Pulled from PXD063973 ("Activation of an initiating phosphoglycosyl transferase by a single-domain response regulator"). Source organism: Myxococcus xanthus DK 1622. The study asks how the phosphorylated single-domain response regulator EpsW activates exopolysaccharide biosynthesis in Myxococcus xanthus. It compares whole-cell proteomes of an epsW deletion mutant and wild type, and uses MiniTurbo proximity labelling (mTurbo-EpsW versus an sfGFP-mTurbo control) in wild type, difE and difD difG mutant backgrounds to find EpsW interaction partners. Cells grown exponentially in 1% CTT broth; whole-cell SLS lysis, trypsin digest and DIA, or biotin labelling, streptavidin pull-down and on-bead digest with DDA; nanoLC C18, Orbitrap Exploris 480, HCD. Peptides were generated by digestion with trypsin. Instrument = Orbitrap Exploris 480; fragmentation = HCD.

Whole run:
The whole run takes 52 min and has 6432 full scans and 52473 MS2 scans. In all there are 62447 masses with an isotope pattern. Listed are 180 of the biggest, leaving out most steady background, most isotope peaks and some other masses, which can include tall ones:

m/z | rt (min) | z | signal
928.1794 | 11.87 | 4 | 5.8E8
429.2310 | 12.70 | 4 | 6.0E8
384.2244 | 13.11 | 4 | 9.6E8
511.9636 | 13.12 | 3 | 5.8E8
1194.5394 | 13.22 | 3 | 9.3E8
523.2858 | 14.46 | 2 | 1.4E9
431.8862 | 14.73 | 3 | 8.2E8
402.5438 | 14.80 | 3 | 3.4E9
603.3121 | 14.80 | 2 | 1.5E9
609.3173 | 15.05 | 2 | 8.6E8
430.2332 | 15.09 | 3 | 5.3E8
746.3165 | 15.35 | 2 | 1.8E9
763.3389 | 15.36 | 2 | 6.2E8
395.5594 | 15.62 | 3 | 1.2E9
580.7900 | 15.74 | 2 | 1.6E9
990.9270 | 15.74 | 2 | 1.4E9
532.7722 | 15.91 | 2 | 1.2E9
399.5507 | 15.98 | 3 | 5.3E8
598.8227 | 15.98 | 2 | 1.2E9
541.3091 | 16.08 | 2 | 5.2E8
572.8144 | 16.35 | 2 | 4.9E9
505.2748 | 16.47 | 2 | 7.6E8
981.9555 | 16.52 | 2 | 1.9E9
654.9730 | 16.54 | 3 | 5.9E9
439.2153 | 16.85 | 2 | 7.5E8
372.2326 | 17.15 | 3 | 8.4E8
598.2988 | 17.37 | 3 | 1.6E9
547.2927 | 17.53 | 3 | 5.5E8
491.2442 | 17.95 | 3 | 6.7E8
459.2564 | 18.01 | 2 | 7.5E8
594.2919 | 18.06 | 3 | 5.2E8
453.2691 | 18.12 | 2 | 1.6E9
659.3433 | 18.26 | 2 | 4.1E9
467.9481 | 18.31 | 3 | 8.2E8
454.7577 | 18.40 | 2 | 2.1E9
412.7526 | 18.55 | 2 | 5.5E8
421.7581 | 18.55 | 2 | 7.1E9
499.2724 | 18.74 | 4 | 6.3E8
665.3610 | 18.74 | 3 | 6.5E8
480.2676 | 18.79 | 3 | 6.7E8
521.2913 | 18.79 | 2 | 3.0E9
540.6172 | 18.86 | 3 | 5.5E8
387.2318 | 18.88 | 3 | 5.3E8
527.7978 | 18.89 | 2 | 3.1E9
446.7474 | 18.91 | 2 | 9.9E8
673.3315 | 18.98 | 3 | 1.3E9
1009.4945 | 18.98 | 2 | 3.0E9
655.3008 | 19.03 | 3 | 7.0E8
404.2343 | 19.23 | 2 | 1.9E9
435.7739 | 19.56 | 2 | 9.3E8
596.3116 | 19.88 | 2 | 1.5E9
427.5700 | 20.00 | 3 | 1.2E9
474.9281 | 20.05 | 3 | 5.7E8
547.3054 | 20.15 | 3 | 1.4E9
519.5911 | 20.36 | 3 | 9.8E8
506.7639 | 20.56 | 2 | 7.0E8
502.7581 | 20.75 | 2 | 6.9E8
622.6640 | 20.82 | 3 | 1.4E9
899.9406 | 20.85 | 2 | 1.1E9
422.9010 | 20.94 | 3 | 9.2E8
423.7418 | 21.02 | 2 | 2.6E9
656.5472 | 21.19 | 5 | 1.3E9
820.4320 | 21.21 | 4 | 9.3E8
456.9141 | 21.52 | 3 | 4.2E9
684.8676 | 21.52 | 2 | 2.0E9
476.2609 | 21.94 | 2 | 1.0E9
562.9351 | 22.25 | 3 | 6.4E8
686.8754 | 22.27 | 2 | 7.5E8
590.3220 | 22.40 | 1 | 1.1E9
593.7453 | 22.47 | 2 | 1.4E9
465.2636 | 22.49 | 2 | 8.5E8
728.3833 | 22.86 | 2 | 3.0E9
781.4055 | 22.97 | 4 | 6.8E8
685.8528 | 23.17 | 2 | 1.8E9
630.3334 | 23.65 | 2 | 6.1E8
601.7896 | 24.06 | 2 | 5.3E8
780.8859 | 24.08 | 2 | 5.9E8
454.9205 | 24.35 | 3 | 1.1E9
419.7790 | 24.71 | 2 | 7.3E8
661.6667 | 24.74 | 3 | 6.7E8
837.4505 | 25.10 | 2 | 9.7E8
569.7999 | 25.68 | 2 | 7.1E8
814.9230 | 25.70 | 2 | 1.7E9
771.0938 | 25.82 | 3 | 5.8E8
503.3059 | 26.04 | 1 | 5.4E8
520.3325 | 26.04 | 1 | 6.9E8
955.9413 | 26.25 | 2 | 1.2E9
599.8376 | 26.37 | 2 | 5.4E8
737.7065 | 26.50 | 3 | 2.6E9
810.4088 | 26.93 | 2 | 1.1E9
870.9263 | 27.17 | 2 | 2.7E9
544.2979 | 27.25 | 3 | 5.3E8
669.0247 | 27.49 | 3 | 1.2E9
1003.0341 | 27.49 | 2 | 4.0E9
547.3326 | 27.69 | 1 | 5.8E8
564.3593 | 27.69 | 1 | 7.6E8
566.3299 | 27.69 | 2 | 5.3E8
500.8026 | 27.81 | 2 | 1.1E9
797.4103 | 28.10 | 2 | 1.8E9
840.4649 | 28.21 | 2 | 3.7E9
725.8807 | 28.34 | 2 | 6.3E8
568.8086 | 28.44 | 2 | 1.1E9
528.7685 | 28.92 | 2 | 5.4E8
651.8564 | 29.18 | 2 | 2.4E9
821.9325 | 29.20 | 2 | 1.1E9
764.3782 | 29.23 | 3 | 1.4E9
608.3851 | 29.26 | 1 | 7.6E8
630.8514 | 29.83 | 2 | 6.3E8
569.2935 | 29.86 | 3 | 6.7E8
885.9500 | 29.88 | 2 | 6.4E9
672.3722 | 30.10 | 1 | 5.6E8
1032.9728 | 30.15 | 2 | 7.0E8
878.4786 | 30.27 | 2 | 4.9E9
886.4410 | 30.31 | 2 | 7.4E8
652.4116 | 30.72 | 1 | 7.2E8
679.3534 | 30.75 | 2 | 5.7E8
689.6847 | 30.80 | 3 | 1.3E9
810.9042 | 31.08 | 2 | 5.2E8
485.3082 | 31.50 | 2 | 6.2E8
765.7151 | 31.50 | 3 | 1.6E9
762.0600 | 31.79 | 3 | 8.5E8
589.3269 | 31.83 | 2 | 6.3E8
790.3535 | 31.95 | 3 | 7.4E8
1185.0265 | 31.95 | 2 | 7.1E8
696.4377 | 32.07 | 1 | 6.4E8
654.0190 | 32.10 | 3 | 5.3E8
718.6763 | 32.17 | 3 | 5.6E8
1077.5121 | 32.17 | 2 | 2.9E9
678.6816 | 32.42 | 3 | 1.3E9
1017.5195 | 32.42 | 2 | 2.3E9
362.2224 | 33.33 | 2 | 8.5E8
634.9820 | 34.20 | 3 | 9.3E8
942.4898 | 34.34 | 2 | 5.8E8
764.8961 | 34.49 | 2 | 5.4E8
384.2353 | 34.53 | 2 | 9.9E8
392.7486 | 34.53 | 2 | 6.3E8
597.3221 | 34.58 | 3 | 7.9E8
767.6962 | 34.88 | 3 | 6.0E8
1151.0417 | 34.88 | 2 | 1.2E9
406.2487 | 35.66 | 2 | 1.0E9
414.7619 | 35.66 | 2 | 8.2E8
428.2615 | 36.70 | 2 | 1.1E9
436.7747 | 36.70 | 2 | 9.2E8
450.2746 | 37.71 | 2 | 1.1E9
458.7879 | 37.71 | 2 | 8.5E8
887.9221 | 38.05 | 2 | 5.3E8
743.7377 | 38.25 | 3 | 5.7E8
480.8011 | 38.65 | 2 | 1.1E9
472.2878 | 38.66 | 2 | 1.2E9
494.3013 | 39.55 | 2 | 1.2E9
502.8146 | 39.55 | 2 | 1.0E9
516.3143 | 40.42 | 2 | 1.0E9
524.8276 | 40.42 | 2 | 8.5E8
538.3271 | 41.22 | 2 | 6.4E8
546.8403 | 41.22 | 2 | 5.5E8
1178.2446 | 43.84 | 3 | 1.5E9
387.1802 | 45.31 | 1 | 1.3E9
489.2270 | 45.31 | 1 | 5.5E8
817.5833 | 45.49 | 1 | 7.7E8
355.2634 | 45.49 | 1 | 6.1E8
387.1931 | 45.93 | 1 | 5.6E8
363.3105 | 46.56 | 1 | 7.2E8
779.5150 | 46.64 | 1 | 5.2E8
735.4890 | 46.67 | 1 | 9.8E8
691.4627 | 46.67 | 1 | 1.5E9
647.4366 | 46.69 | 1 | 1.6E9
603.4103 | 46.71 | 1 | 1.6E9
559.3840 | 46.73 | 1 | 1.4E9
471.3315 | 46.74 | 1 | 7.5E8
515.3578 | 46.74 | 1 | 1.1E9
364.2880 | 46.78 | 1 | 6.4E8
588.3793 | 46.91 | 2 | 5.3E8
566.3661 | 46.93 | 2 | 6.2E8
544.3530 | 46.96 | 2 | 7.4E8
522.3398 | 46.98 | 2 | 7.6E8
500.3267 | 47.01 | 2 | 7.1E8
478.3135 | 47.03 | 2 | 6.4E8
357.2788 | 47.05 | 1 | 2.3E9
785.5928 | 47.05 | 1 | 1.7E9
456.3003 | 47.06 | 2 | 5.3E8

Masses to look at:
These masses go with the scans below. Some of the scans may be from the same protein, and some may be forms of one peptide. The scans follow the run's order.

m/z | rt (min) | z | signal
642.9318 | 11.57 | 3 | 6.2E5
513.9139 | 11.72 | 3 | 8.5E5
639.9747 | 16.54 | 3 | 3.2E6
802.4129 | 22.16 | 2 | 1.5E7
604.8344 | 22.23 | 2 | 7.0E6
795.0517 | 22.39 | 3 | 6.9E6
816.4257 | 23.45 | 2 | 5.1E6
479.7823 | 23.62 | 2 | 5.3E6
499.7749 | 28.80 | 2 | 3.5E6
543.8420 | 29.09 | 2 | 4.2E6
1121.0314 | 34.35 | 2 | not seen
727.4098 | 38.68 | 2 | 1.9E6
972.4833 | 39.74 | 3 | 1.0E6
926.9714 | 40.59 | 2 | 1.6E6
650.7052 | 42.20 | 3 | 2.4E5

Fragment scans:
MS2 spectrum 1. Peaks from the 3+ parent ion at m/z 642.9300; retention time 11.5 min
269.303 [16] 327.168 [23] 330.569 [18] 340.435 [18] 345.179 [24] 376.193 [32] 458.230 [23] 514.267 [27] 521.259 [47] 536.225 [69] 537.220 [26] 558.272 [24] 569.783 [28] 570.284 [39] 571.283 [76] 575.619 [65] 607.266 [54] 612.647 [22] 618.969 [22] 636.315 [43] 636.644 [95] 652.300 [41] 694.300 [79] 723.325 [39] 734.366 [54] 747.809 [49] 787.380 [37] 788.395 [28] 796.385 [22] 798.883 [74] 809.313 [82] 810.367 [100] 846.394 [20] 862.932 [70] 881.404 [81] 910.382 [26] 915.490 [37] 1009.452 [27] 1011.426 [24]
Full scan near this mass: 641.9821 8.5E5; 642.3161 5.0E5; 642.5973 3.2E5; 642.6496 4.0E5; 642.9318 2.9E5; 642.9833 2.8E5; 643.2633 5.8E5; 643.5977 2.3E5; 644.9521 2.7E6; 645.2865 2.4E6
Fragment assignments: none
Proposed peptide: no peptide assigned
A peptide near this m/z would explain some peaks: AEKETLDKQASAMSAESK/3 at m/z 641.98, with y_5 521.259 | y_6 652.300 | b_7 787.380 | y_8 810.367 | y_9 881.404

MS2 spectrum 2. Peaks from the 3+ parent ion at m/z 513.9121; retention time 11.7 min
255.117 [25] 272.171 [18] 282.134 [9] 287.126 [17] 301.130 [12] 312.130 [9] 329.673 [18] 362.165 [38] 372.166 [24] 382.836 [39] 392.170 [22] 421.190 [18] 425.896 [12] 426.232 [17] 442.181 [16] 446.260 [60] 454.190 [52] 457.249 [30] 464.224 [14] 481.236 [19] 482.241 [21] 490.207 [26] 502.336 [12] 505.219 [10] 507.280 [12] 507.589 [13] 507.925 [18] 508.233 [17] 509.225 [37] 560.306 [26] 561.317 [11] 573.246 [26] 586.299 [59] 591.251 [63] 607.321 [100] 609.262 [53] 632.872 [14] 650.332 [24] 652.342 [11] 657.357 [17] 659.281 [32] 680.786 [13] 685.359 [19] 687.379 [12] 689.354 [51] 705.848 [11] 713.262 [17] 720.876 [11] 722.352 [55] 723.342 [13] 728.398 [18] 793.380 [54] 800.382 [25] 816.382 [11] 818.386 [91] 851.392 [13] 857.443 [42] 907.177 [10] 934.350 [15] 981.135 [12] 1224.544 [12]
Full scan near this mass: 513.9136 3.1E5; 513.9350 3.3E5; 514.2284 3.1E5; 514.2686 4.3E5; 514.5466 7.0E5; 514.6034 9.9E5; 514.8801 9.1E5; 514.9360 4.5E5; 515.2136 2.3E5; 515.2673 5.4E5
Fragment assignments: none
Proposed peptide: none found

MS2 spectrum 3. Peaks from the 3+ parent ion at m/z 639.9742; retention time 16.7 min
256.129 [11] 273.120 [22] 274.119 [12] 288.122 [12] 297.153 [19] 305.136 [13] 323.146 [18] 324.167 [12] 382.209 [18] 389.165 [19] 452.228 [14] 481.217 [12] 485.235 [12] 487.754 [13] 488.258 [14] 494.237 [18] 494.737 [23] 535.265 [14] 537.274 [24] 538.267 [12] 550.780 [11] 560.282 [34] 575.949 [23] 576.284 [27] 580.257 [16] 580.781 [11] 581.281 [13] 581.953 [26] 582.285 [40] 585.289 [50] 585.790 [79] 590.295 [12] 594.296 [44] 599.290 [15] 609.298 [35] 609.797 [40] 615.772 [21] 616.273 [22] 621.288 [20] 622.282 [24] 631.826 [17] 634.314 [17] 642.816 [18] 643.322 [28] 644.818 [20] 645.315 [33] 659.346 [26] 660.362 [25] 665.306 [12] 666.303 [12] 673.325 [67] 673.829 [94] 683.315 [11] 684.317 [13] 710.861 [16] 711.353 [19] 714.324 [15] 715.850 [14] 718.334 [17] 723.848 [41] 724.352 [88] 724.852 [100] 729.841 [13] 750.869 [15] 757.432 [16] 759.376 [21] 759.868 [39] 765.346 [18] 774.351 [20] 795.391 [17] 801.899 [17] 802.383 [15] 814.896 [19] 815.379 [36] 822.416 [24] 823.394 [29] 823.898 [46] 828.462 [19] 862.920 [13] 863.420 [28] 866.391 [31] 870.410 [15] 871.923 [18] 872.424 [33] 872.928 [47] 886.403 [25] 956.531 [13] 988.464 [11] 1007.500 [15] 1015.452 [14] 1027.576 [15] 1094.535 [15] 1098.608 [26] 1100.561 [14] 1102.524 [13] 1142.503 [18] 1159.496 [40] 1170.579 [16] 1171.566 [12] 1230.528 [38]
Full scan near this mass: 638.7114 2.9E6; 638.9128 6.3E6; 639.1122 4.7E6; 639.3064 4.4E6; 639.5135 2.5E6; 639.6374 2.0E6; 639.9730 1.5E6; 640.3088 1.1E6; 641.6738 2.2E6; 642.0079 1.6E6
Fragment assignments: y_5 599.290 | y_6 714.324 | y_7 815.379 | y_8 886.403 | y_9 1015.452 | y_11 1159.496 | y_11 2+ 580.257 | y_12 1230.528 | y_12 2+ 615.772 | y_14 2+ 729.841 | y_15 2+ 765.346 | y_17 2+ 866.391 | y_5-H2O 581.281 | y_5-H2O 13C 582.285 | y_12 2+ 13C 616.273
Proposed peptide: AITTADIAGSEATDSAEHR as its M+2 isotope
Est. probability: 90%
Source protein: DNA polymerase IV (dinB, Q1D9A8)

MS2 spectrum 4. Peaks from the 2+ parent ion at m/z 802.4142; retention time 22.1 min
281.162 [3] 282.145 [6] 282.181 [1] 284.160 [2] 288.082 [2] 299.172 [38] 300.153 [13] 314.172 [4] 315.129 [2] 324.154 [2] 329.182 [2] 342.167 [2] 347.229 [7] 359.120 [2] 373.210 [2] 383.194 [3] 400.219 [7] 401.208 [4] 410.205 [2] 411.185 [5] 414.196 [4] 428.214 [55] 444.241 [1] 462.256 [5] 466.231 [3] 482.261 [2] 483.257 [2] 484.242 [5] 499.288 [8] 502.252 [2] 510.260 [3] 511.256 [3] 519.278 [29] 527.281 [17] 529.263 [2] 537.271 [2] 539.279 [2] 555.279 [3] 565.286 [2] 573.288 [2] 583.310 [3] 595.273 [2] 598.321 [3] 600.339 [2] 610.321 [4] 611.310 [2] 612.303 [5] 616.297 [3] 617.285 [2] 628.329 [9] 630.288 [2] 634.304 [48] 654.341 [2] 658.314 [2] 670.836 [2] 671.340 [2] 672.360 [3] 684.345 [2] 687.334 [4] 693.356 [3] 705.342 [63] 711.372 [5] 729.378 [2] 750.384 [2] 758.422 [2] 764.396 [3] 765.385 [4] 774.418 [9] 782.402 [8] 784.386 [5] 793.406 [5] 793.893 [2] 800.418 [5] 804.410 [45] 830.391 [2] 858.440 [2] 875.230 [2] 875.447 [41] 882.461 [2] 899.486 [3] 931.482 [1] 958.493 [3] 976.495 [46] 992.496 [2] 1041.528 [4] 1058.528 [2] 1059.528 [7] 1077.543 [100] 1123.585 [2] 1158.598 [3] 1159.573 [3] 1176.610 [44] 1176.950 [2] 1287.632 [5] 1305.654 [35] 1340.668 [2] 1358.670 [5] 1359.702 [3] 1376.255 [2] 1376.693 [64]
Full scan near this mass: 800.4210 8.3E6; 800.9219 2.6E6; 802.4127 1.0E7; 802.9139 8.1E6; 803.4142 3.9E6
Fragment assignments: none
Proposed peptide: not identified

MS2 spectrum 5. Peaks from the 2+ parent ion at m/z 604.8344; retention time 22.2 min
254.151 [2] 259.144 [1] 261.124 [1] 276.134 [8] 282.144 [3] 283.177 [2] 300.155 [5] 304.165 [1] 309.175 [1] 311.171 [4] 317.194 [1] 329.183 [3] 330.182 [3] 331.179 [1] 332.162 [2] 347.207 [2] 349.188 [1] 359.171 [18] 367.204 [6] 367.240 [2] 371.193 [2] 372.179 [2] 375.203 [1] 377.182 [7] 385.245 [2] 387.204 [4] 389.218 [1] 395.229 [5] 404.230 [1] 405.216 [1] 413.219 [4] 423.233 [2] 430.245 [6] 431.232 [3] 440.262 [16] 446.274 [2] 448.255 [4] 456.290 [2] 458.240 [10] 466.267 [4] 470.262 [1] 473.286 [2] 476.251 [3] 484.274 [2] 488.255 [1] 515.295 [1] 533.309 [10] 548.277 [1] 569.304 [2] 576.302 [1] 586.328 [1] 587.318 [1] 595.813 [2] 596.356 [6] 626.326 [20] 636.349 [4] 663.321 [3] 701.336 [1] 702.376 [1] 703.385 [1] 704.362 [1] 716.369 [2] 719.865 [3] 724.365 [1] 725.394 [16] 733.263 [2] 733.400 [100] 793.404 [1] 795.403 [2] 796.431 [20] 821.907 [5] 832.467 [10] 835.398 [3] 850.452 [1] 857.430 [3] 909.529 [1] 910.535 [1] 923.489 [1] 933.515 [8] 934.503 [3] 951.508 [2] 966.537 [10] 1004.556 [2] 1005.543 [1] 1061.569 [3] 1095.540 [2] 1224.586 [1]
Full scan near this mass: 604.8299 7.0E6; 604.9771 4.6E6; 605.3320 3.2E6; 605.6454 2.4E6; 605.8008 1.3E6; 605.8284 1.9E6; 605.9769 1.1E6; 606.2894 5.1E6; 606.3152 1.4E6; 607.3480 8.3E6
Fragment assignments: y_4 440.262 | y_5 569.304 | y_6 626.326 | y_7 725.394 | y_8 796.431 | y_10 966.537 | b_3 300.155 | b_5 484.274 | y_4-NH3 423.233 | b_3-H2O 282.144 | b_4-H2O 395.229 | b_5-H2O 466.267
Proposed peptide: EIGLAVGEPPAR
Est. probability: 99%
Source protein: Type 3 secretion system ATPase (MXAN_2442, Q1D9L1)
Probable co-eluting peptide: FGATVPYGVAAR/2 at m/z 604.83, with b_3 276.134 | y_3 317.194 | b_4 377.182 | y_5 473.286 | b_5 476.251 | y_6 636.349 | y_7 733.400 | y_8 832.467 | y_9 933.515 | y_10 1004.556 | y_11 1061.569

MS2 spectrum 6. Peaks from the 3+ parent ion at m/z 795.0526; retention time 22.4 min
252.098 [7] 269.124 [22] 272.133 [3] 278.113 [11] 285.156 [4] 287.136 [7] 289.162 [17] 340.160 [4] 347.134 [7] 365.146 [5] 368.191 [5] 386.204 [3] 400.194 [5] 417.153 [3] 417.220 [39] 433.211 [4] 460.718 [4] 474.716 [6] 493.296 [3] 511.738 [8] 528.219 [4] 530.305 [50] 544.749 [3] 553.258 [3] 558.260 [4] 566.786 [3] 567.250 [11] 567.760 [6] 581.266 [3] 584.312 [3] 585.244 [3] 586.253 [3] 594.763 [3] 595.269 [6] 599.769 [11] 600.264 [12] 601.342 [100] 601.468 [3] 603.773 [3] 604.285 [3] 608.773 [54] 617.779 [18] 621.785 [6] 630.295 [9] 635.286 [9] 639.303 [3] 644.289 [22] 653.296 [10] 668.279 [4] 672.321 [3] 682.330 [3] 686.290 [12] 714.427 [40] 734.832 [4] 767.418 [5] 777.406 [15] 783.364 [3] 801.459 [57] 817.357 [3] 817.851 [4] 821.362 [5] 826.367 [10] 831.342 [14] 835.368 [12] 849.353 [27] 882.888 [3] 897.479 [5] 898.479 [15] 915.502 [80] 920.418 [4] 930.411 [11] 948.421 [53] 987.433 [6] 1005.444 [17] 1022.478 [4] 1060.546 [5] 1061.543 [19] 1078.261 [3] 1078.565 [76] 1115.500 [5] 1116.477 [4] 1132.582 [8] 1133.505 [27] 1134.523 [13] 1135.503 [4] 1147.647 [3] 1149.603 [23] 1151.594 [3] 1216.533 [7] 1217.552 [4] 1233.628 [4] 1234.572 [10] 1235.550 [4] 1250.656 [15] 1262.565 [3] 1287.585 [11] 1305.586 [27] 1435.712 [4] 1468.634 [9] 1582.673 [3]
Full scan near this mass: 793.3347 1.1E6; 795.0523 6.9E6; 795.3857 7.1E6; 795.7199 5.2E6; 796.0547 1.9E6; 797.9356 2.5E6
Fragment assignments: y_2 289.162 | y_3 417.220 | y_4 530.305 | y_5 601.342 | y_6 714.427 | y_7 801.459 | y_8 915.502 | y_9 1078.565 | y_10 1149.603 | y_11 1250.656 | b_4 528.219 | b_5 585.244 | b_6 686.290 | b_7 849.353 | b_8 948.421 | b_8 2+ 474.716 | b_9 1005.444 | b_10 1133.505 | b_10 2+ 567.250 | b_11 2+ 617.779 | b_12 1305.586 | b_12 2+ 653.296 | b_13 2+ 734.832 | b_15 2+ 835.368 | y_2-NH3 272.133 | y_3-NH3 400.194 | y_5-NH3 584.312 | y_8-NH3 898.479 | y_9-H2O 1060.546 | y_9-NH3 1061.543 | y_10-NH3 1132.582 | y_10-NH3 2+ 566.786 | y_11-NH3 1233.628 | b_6-H2O 668.279 | b_7-H2O 831.342 | b_8-H2O 930.411 | b_9-H2O 987.433 | b_10-H2O 1115.500 | b_10-NH3 1116.477 | b_11-H2O 1216.533 | b_11-H2O 2+ 608.773 | b_12-H2O 1287.585 | b_12-H2O 2+ 644.289 | b_15-H2O 2+ 826.367 | a_7 821.362 | int GQT-H2O 269.124 | int YN 278.113 | int VGQ 285.156 | int GQT 287.136 | int YNS-H2O 347.134 | int YNS 365.146 | int VGQT 386.204
Proposed peptide: EFNHGTYVGQTAYNSLAIQNR
Est. probability: 99%
Source protein: Lipoprotein (MXAN_1338, Q1DCM8)

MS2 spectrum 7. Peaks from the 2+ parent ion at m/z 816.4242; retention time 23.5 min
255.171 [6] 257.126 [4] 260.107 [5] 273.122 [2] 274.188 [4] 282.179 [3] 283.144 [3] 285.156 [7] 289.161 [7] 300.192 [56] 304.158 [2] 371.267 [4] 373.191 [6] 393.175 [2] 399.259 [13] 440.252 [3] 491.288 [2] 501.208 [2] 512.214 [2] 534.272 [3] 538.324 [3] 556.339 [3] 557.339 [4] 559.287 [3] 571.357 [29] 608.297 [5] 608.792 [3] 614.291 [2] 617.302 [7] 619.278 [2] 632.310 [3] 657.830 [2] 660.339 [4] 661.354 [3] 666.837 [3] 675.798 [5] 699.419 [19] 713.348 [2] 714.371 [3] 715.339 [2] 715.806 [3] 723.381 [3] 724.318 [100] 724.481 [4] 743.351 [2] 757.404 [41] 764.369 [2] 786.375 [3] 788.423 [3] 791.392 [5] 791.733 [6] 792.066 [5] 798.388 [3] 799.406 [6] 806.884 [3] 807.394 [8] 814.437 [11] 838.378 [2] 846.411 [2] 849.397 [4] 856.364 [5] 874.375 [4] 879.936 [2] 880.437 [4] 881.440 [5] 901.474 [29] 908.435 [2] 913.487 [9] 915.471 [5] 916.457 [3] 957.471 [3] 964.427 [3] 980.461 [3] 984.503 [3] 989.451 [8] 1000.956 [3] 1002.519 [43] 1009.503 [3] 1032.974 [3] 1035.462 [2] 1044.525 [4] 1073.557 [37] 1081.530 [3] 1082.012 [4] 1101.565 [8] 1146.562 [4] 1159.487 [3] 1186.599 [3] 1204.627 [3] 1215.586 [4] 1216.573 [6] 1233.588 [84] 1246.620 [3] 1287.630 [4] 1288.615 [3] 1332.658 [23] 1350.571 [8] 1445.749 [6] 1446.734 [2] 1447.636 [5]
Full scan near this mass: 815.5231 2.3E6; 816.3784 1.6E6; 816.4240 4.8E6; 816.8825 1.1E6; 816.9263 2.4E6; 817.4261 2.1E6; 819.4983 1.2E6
Fragment assignments: y_2 274.188 | y_5 571.357 | y_6 699.419 | y_7 814.437 | y_8 901.474 | y_9 1002.519 | y_10 1073.557 | y_11 1233.588 | y_11 2+ 617.302 | y_12 1332.658 | y_12 2+ 666.837 | y_13 1445.749 | y_13 2+ 723.381 | b_3 300.192 | b_4 399.259 | b_5 559.287 | y_9-H2O 984.503 | y_11-H2O 1215.586 | y_11-NH3 1216.573 | y_11-H2O 2+ 608.297 | y_11-NH3 2+ 608.792 | y_12-H2O 2+ 657.830 | y_13-H2O 2+ 714.371 | b_3-H2O 282.179 | a_4 371.267 | int VC(cam) 260.107 | int LVC(cam) 373.191
Proposed peptide: SVLVC(cam)ATSDQPSLVR
Est. probability: 99%
Source protein: Type 3 secretion system ATPase (MXAN_2442, Q1D9L1)

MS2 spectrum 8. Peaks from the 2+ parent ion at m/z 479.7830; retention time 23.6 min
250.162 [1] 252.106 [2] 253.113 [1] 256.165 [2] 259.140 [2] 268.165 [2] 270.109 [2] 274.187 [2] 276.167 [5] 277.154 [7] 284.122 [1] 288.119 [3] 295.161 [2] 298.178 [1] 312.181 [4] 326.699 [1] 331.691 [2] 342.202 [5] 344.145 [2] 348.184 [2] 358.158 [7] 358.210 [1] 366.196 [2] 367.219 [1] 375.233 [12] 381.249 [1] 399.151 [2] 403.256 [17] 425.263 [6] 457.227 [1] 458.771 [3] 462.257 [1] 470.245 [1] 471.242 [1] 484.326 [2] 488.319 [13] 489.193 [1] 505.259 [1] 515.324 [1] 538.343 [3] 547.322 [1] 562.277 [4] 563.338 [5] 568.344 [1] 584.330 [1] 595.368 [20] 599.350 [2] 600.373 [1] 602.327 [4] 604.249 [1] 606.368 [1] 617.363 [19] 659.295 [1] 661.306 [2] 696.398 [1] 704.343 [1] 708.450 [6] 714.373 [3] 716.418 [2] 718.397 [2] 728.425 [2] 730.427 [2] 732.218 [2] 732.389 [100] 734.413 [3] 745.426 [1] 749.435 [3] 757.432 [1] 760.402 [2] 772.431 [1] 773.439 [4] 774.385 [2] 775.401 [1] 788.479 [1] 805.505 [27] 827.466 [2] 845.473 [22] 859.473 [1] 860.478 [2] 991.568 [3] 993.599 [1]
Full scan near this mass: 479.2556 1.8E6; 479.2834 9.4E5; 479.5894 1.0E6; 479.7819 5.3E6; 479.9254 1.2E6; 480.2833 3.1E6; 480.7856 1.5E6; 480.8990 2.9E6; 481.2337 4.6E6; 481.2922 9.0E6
Fragment assignments: y_2 276.167 | y_3 375.233 | y_4 488.319 | y_5 617.363 | y_6 732.389 | y_7 845.473 | b_3 342.202 | b_4 471.242 | b_5 584.330 | y_2-NH3 259.140 | y_3-NH3 358.210 | y_5-H2O 599.350 | y_6-H2O 714.373 | y_7-H2O 827.466 | int LDE 358.158 | int DELV 457.227
Proposed peptide: LLDELVTR
Est. probability: 99%
Source protein: Uncharacterized protein (MXAN_5175, Q1D1Z5)
Probable co-eluting peptide: DVETGEPLGLIHR/3 at m/z 479.26, with b_3 344.145 | y_3 425.263 | y_4 538.343 | y_5 595.368 | y_6 708.450 | y_7 805.505 | y_9 991.568

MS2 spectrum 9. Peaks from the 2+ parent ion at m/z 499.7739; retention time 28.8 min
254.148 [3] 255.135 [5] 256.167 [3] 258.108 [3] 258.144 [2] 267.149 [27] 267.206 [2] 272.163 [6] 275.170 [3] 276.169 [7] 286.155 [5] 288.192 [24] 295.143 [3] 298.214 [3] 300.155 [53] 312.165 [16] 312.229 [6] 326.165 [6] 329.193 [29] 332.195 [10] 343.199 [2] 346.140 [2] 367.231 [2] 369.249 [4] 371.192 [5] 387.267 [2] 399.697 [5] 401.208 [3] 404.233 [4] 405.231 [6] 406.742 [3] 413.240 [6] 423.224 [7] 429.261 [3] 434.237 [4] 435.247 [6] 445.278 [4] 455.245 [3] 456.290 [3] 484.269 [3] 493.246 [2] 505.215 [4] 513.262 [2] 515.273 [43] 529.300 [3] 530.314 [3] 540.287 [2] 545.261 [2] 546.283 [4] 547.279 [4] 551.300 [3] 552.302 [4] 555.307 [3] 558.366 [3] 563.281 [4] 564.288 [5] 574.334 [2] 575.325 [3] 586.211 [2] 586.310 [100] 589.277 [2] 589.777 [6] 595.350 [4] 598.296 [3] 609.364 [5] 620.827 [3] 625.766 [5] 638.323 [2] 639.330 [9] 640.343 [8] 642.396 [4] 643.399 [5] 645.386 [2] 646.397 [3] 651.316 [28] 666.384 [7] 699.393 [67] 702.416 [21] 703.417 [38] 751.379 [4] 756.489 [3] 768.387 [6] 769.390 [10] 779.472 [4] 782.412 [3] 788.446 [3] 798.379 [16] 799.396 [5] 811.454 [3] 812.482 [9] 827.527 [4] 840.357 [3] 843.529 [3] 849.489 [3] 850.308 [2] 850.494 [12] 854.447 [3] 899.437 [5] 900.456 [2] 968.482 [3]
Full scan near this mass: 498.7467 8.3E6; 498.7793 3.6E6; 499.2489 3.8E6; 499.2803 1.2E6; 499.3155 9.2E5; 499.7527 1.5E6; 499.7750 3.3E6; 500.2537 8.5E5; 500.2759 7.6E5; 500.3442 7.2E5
Fragment assignments: y_3 329.193 | y_4 515.273 | y_5 586.310 | y_6 699.393 | y_7 812.482 | y_7 2+ 406.742 | b_3 300.155 | b_4 413.240 | y_3-NH3 312.165 | a_3 272.163 | int ALL 298.214 | int ALLA 369.249
Proposed peptide: DALLAWPGR
Est. probability: 99%
Source protein: Uncharacterized protein (MXAN_5175, Q1D1Z5)

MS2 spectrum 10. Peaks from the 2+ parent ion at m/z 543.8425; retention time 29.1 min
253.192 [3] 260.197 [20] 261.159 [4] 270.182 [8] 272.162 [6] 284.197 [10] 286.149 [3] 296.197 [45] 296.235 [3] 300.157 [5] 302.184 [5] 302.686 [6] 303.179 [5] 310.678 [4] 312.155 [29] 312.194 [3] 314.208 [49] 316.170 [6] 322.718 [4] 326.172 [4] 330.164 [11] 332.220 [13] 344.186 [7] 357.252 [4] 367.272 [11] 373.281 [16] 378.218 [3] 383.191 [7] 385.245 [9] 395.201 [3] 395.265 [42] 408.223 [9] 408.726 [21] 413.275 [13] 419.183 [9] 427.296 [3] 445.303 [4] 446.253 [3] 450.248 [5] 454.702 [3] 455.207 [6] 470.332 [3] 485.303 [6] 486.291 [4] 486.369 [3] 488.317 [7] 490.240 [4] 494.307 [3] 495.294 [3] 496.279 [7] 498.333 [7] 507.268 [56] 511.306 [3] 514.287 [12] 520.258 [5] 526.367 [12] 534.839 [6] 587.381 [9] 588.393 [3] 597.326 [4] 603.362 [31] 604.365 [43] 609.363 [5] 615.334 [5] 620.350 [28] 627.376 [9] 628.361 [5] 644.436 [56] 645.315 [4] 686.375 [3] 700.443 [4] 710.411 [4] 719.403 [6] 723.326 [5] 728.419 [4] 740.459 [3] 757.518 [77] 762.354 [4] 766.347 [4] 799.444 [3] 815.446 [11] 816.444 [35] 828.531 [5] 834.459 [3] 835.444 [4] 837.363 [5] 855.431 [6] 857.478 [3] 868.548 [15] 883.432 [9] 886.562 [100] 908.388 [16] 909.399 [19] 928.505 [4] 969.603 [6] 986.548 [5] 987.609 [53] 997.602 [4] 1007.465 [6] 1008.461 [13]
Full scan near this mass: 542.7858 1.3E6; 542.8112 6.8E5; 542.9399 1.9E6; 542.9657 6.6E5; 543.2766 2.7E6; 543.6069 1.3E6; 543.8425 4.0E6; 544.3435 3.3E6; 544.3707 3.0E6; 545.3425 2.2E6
Fragment assignments: y_2 260.197 | y_3 373.281 | y_4 486.369 | y_6 644.436 | y_6 2+ 322.718 | y_7 757.518 | y_8 886.562 | y_9 987.609 | y_9 2+ 494.307 | b_3 330.164 | y_6-NH3 2+ 314.208 | y_8-H2O 868.548 | y_9-H2O 969.603 | y_9-H2O 2+ 485.303 | b_3-H2O 312.155 | p-H2O 2+ 534.839 | int LTG 272.162 | int GLI 284.197 | int LTGL 385.245
Proposed peptide: VTELTGLIIK
Est. probability: 99%
Source protein: Type 3 secretion system ATPase (MXAN_2442, Q1D9L1)
Probable co-eluting peptide: APGLHDMADVLGFQR/3 at m/z 542.94, with y_2 303.179 | y_3 450.248 | y_4 507.268 | y_5 620.350 | b_9 908.388 | b_10 1007.465

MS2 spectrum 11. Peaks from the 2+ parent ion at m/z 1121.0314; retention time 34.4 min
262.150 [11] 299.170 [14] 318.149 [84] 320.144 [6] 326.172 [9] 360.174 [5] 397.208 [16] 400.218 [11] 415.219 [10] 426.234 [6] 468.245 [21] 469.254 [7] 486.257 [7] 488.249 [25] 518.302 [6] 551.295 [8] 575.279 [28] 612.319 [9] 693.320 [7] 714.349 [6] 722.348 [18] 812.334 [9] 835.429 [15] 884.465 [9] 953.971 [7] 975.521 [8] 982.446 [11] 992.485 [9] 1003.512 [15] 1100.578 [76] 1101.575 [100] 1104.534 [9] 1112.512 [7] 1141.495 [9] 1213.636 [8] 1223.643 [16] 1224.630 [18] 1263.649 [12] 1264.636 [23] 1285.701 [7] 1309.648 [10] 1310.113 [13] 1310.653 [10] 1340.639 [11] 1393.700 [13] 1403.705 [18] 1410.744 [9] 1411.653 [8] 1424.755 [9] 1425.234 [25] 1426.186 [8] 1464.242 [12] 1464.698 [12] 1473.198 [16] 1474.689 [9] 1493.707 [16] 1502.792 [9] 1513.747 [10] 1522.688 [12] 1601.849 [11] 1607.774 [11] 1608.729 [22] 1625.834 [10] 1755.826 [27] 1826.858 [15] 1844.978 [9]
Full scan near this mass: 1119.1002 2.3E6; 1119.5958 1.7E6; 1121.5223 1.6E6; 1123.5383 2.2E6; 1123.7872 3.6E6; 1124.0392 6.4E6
Fragment assignments: y_2 262.150 | y_4 488.249 | y_5 575.279 | y_6 722.348 | y_7 835.429 | y_9 1003.512 | y_10 1100.578 | y_11 1263.649 | y_13 1493.707 | y_14 1608.729 | y_16 1826.858 | b_4 415.219 | b_5 486.257 | b_3-H2O 326.172 | b_4-H2O 397.208 | b_5-H2O 468.245 | p-NH3 2+ 1112.512 | y_10 13C 1101.575
Proposed peptide: ETLAAFDN(deam)DYPPALFSPESR
Est. probability: 65%
Alternatives: ETLAAFDNDYPPALFSPESR as its M+1 isotope (confidence 25%)
Deamidation and a 13C precursor both add about 1 Da.
Source protein: Uncharacterized protein (MXAN_5175, Q1D1Z5)

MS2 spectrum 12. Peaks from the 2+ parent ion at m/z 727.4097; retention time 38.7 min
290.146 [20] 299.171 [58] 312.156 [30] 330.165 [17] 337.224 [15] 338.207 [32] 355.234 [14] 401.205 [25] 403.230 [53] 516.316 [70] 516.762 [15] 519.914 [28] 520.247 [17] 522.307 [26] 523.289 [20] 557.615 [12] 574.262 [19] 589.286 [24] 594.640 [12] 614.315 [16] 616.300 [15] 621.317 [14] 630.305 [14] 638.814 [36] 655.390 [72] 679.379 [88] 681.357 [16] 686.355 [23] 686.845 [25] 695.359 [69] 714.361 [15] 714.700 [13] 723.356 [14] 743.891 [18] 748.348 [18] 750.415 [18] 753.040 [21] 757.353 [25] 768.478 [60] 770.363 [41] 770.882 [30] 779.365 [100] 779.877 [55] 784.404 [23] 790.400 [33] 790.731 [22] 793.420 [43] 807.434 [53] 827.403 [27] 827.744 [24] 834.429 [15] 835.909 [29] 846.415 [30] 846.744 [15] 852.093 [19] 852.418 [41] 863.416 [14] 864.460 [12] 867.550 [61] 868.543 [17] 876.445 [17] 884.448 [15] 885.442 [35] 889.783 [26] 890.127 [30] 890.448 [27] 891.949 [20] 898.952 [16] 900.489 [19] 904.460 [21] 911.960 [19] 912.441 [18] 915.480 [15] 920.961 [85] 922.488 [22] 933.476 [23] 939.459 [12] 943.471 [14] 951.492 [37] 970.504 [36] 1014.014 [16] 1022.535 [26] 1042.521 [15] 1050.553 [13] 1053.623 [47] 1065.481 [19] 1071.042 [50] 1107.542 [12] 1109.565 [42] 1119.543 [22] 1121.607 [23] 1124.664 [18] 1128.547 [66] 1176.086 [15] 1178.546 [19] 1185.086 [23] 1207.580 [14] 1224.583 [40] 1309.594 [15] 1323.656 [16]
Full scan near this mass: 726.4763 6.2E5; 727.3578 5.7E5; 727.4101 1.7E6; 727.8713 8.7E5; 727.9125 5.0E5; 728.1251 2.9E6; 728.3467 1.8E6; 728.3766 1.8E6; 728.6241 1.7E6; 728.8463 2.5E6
Fragment assignments: y_6 655.390 | y_7 768.478 | y_8 867.550 | y_9 1053.623 | y_10 1124.664 | b_3 330.165 | b_4 401.205 | b_6 686.355 | b_3-H2O 312.156
Proposed peptide: DTLAWVLPLGVNR
Est. probability: 90%
Source protein: Uncharacterized protein (MXAN_5175, Q1D1Z5)

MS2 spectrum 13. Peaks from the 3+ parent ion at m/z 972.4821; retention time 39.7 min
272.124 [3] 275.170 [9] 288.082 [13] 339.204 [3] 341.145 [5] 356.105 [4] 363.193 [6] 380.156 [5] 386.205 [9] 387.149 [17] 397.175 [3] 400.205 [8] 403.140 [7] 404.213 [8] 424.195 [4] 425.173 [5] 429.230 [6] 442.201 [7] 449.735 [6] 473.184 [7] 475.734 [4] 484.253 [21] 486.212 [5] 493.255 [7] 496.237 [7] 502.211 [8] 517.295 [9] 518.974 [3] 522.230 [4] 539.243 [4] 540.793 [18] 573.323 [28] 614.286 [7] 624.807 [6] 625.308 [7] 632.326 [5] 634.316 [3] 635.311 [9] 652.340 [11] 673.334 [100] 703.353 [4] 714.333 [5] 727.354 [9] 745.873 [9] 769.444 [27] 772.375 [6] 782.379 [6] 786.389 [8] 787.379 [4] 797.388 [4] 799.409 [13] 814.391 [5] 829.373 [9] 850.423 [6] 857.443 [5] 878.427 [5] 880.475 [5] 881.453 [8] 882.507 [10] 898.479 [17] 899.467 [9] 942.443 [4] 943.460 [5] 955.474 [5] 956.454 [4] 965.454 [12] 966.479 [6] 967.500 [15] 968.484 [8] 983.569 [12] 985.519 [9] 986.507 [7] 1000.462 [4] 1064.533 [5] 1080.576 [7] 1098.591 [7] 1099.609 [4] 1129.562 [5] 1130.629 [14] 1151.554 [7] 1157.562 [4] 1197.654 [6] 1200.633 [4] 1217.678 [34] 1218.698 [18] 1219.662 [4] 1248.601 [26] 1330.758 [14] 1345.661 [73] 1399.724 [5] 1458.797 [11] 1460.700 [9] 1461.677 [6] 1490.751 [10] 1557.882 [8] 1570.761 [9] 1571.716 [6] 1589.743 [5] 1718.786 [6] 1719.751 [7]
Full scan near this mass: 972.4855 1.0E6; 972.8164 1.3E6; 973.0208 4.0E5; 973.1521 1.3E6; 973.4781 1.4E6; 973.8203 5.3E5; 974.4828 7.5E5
Fragment assignments: y_2 275.170 | y_3 404.213 | y_4 517.295 | y_5 632.326 | y_6 703.353 | y_7 850.423 | y_8 965.454 | y_9 1064.533 | y_10 1151.554 | y_11 1248.601 | y_11 2+ 624.807 | y_12 1345.661 | y_12 2+ 673.334 | y_13 1460.700 | y_14 1589.743 | y_15 1718.786 | b_4 442.201 | b_6 652.340 | b_7 799.409 | b_8 898.479 | b_9 985.519 | b_10 1098.591 | b_11 1197.654 | b_14 1570.761 | y_3-H2O 386.205 | y_14-H2O 1571.716 | y_18-H2O 2+ 1000.462 | b_4-H2O 424.195 | b_4-NH3 425.173 | b_5-NH3 522.230 | b_6-NH3 635.311 | b_7-NH3 782.379 | b_8-H2O 880.475 | b_8-NH3 881.453 | b_9-H2O 967.500 | b_9-NH3 968.484 | b_10-H2O 1080.576 | p-H2O 3+ 966.479 | int SLVE 429.230 | int VEED 473.184 | int PPSVD 496.237 | y_11 2+ 13C 625.308
Proposed peptide: QQANPLFVSLVEEDPPSVDFADIEQK
Est. probability: 99%
Source protein: Membrane protein (MXAN_0441, Q1DF62)
Probable co-eluting peptide: DDGVVQLSFTLPVPLSEK/2 at m/z 972.52, with b_3 288.082 | b_4 387.149 | y_5 573.323 | y_7 769.444 | b_8 814.391 | y_9 983.569 | y_11 1217.678 | y_12 1330.758 | y_14 1557.882

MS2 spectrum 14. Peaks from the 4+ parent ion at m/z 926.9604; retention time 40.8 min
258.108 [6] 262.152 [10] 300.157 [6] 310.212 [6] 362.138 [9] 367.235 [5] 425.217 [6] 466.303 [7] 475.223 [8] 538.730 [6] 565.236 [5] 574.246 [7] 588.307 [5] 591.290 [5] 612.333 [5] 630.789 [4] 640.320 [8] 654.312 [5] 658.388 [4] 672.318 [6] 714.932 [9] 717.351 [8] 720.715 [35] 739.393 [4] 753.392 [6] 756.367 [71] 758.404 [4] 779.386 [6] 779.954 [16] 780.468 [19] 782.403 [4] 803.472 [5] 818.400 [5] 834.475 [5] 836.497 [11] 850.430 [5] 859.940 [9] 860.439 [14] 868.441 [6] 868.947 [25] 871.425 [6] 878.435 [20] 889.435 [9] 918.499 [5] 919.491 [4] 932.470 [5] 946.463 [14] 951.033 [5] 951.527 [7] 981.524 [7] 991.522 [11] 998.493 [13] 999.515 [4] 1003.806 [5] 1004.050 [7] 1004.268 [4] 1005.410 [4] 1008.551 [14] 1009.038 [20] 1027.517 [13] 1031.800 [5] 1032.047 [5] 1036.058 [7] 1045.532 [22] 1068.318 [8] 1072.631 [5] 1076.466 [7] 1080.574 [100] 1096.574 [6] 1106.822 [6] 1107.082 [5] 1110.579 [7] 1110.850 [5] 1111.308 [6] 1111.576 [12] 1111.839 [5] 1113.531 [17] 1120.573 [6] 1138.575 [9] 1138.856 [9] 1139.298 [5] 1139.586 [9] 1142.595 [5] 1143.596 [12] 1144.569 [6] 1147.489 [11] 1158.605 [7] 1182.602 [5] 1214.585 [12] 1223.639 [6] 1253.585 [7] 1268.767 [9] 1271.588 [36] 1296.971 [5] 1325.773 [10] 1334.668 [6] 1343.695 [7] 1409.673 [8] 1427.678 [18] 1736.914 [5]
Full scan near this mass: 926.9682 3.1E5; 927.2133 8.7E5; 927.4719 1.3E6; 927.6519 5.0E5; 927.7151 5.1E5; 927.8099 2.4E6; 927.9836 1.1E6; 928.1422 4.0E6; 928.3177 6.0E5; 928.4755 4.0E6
Fragment assignments: y_6 640.320 | y_7 753.392 | y_20 2+ 1032.047 | y_21 2+ 1080.574 | y_21 3+ 720.715 | y_23 2+ 1158.605 | b_3 258.108 | b_6 574.246 | b_11 1005.410 | b_12 1076.466 | b_13 1147.489
Proposed peptide: DAAQTSSESGAAAIEGVPPEADVATTADLLLLAAHEGR
Est. probability: 90%
Source protein: Uncharacterized protein (MXAN_5175, Q1D1Z5)
Probable co-eluting peptide: TMELLETAGVPVIGVGTDELPSFYSR/3 at m/z 927.81, with y_2 262.152 | b_3 362.138 | y_3 425.217 | b_4 475.223 | b_5 588.307 | b_6 717.351 | y_6 756.367 | b_7 818.400 | b_8 889.435 | y_8 998.493 | y_11 1271.588 | y_13 1427.678

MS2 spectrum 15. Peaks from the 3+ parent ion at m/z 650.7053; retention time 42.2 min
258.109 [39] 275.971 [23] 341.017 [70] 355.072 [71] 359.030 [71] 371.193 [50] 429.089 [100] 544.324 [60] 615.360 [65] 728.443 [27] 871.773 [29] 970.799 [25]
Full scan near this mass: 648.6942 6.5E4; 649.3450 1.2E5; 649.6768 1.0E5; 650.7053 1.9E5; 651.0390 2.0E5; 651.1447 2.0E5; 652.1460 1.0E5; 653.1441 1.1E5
Fragment assignments: y_6 544.324 | y_7 615.360 | y_8 728.443 | b_3 258.109 | b_4 371.193
Proposed peptide: AADLIPAAESGLLLAGAALGR
Est. probability: 90%
Source protein: ADP-ribosylglycohydrolase family protein (MXAN_4452, Q1D400)

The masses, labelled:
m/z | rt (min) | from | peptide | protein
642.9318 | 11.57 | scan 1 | unknown | -
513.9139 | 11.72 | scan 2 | unknown | -
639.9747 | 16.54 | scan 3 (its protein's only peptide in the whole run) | AITTADIAGSEATDSAEHR as its M+2 isotope | dinB (rests on one peptide)
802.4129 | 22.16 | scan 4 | unknown | -
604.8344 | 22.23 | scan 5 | EIGLAVGEPPAR | Type 3 secretion system ATPase (Q1D9L1)
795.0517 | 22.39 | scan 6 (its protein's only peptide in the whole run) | EFNHGTYVGQTAYNSLAIQNR | Lipoprotein (Q1DCM8) (rests on one peptide)
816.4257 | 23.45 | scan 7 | SVLVC(cam)ATSDQPSLVR | Type 3 secretion system ATPase (Q1D9L1)
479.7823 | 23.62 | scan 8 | LLDELVTR | Uncharacterized protein (Q1D1Z5)
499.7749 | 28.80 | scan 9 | DALLAWPGR | Uncharacterized protein (Q1D1Z5)
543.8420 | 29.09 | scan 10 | VTELTGLIIK | Type 3 secretion system ATPase (Q1D9L1)
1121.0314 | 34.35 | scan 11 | ETLAAFDN(deam)DYPPALFSPESR (uncertain) | Uncharacterized protein (Q1D1Z5)
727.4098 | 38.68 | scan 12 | DTLAWVLPLGVNR | Uncharacterized protein (Q1D1Z5)
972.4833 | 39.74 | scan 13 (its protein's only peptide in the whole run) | QQANPLFVSLVEEDPPSVDFADIEQK | Membrane protein (Q1DF62) (rests on one peptide)
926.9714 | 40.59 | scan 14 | DAAQTSSESGAAAIEGVPPEADVATTADLLLLAAHEGR | Uncharacterized protein (Q1D1Z5)
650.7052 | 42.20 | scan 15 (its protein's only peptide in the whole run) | AADLIPAAESGLLLAGAALGR | ADP-ribosylglycohydrolase family protein (Q1D400) (rests on one peptide)

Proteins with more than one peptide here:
- Scans 5, 7 and 10: 3 peptides of Type 3 secretion system ATPase (MXAN_2442, Q1D9L1). These scans cover residues 24-33, 216-230 and 267-278 of its 437 residues.
- Scans 8, 9, 11, 12 and 14: 5 peptides of Uncharacterized protein (MXAN_5175, Q1D1Z5). These scans cover residues 151-188, 359-378, 590-602, 638-645 and 654-662 of its 713 residues.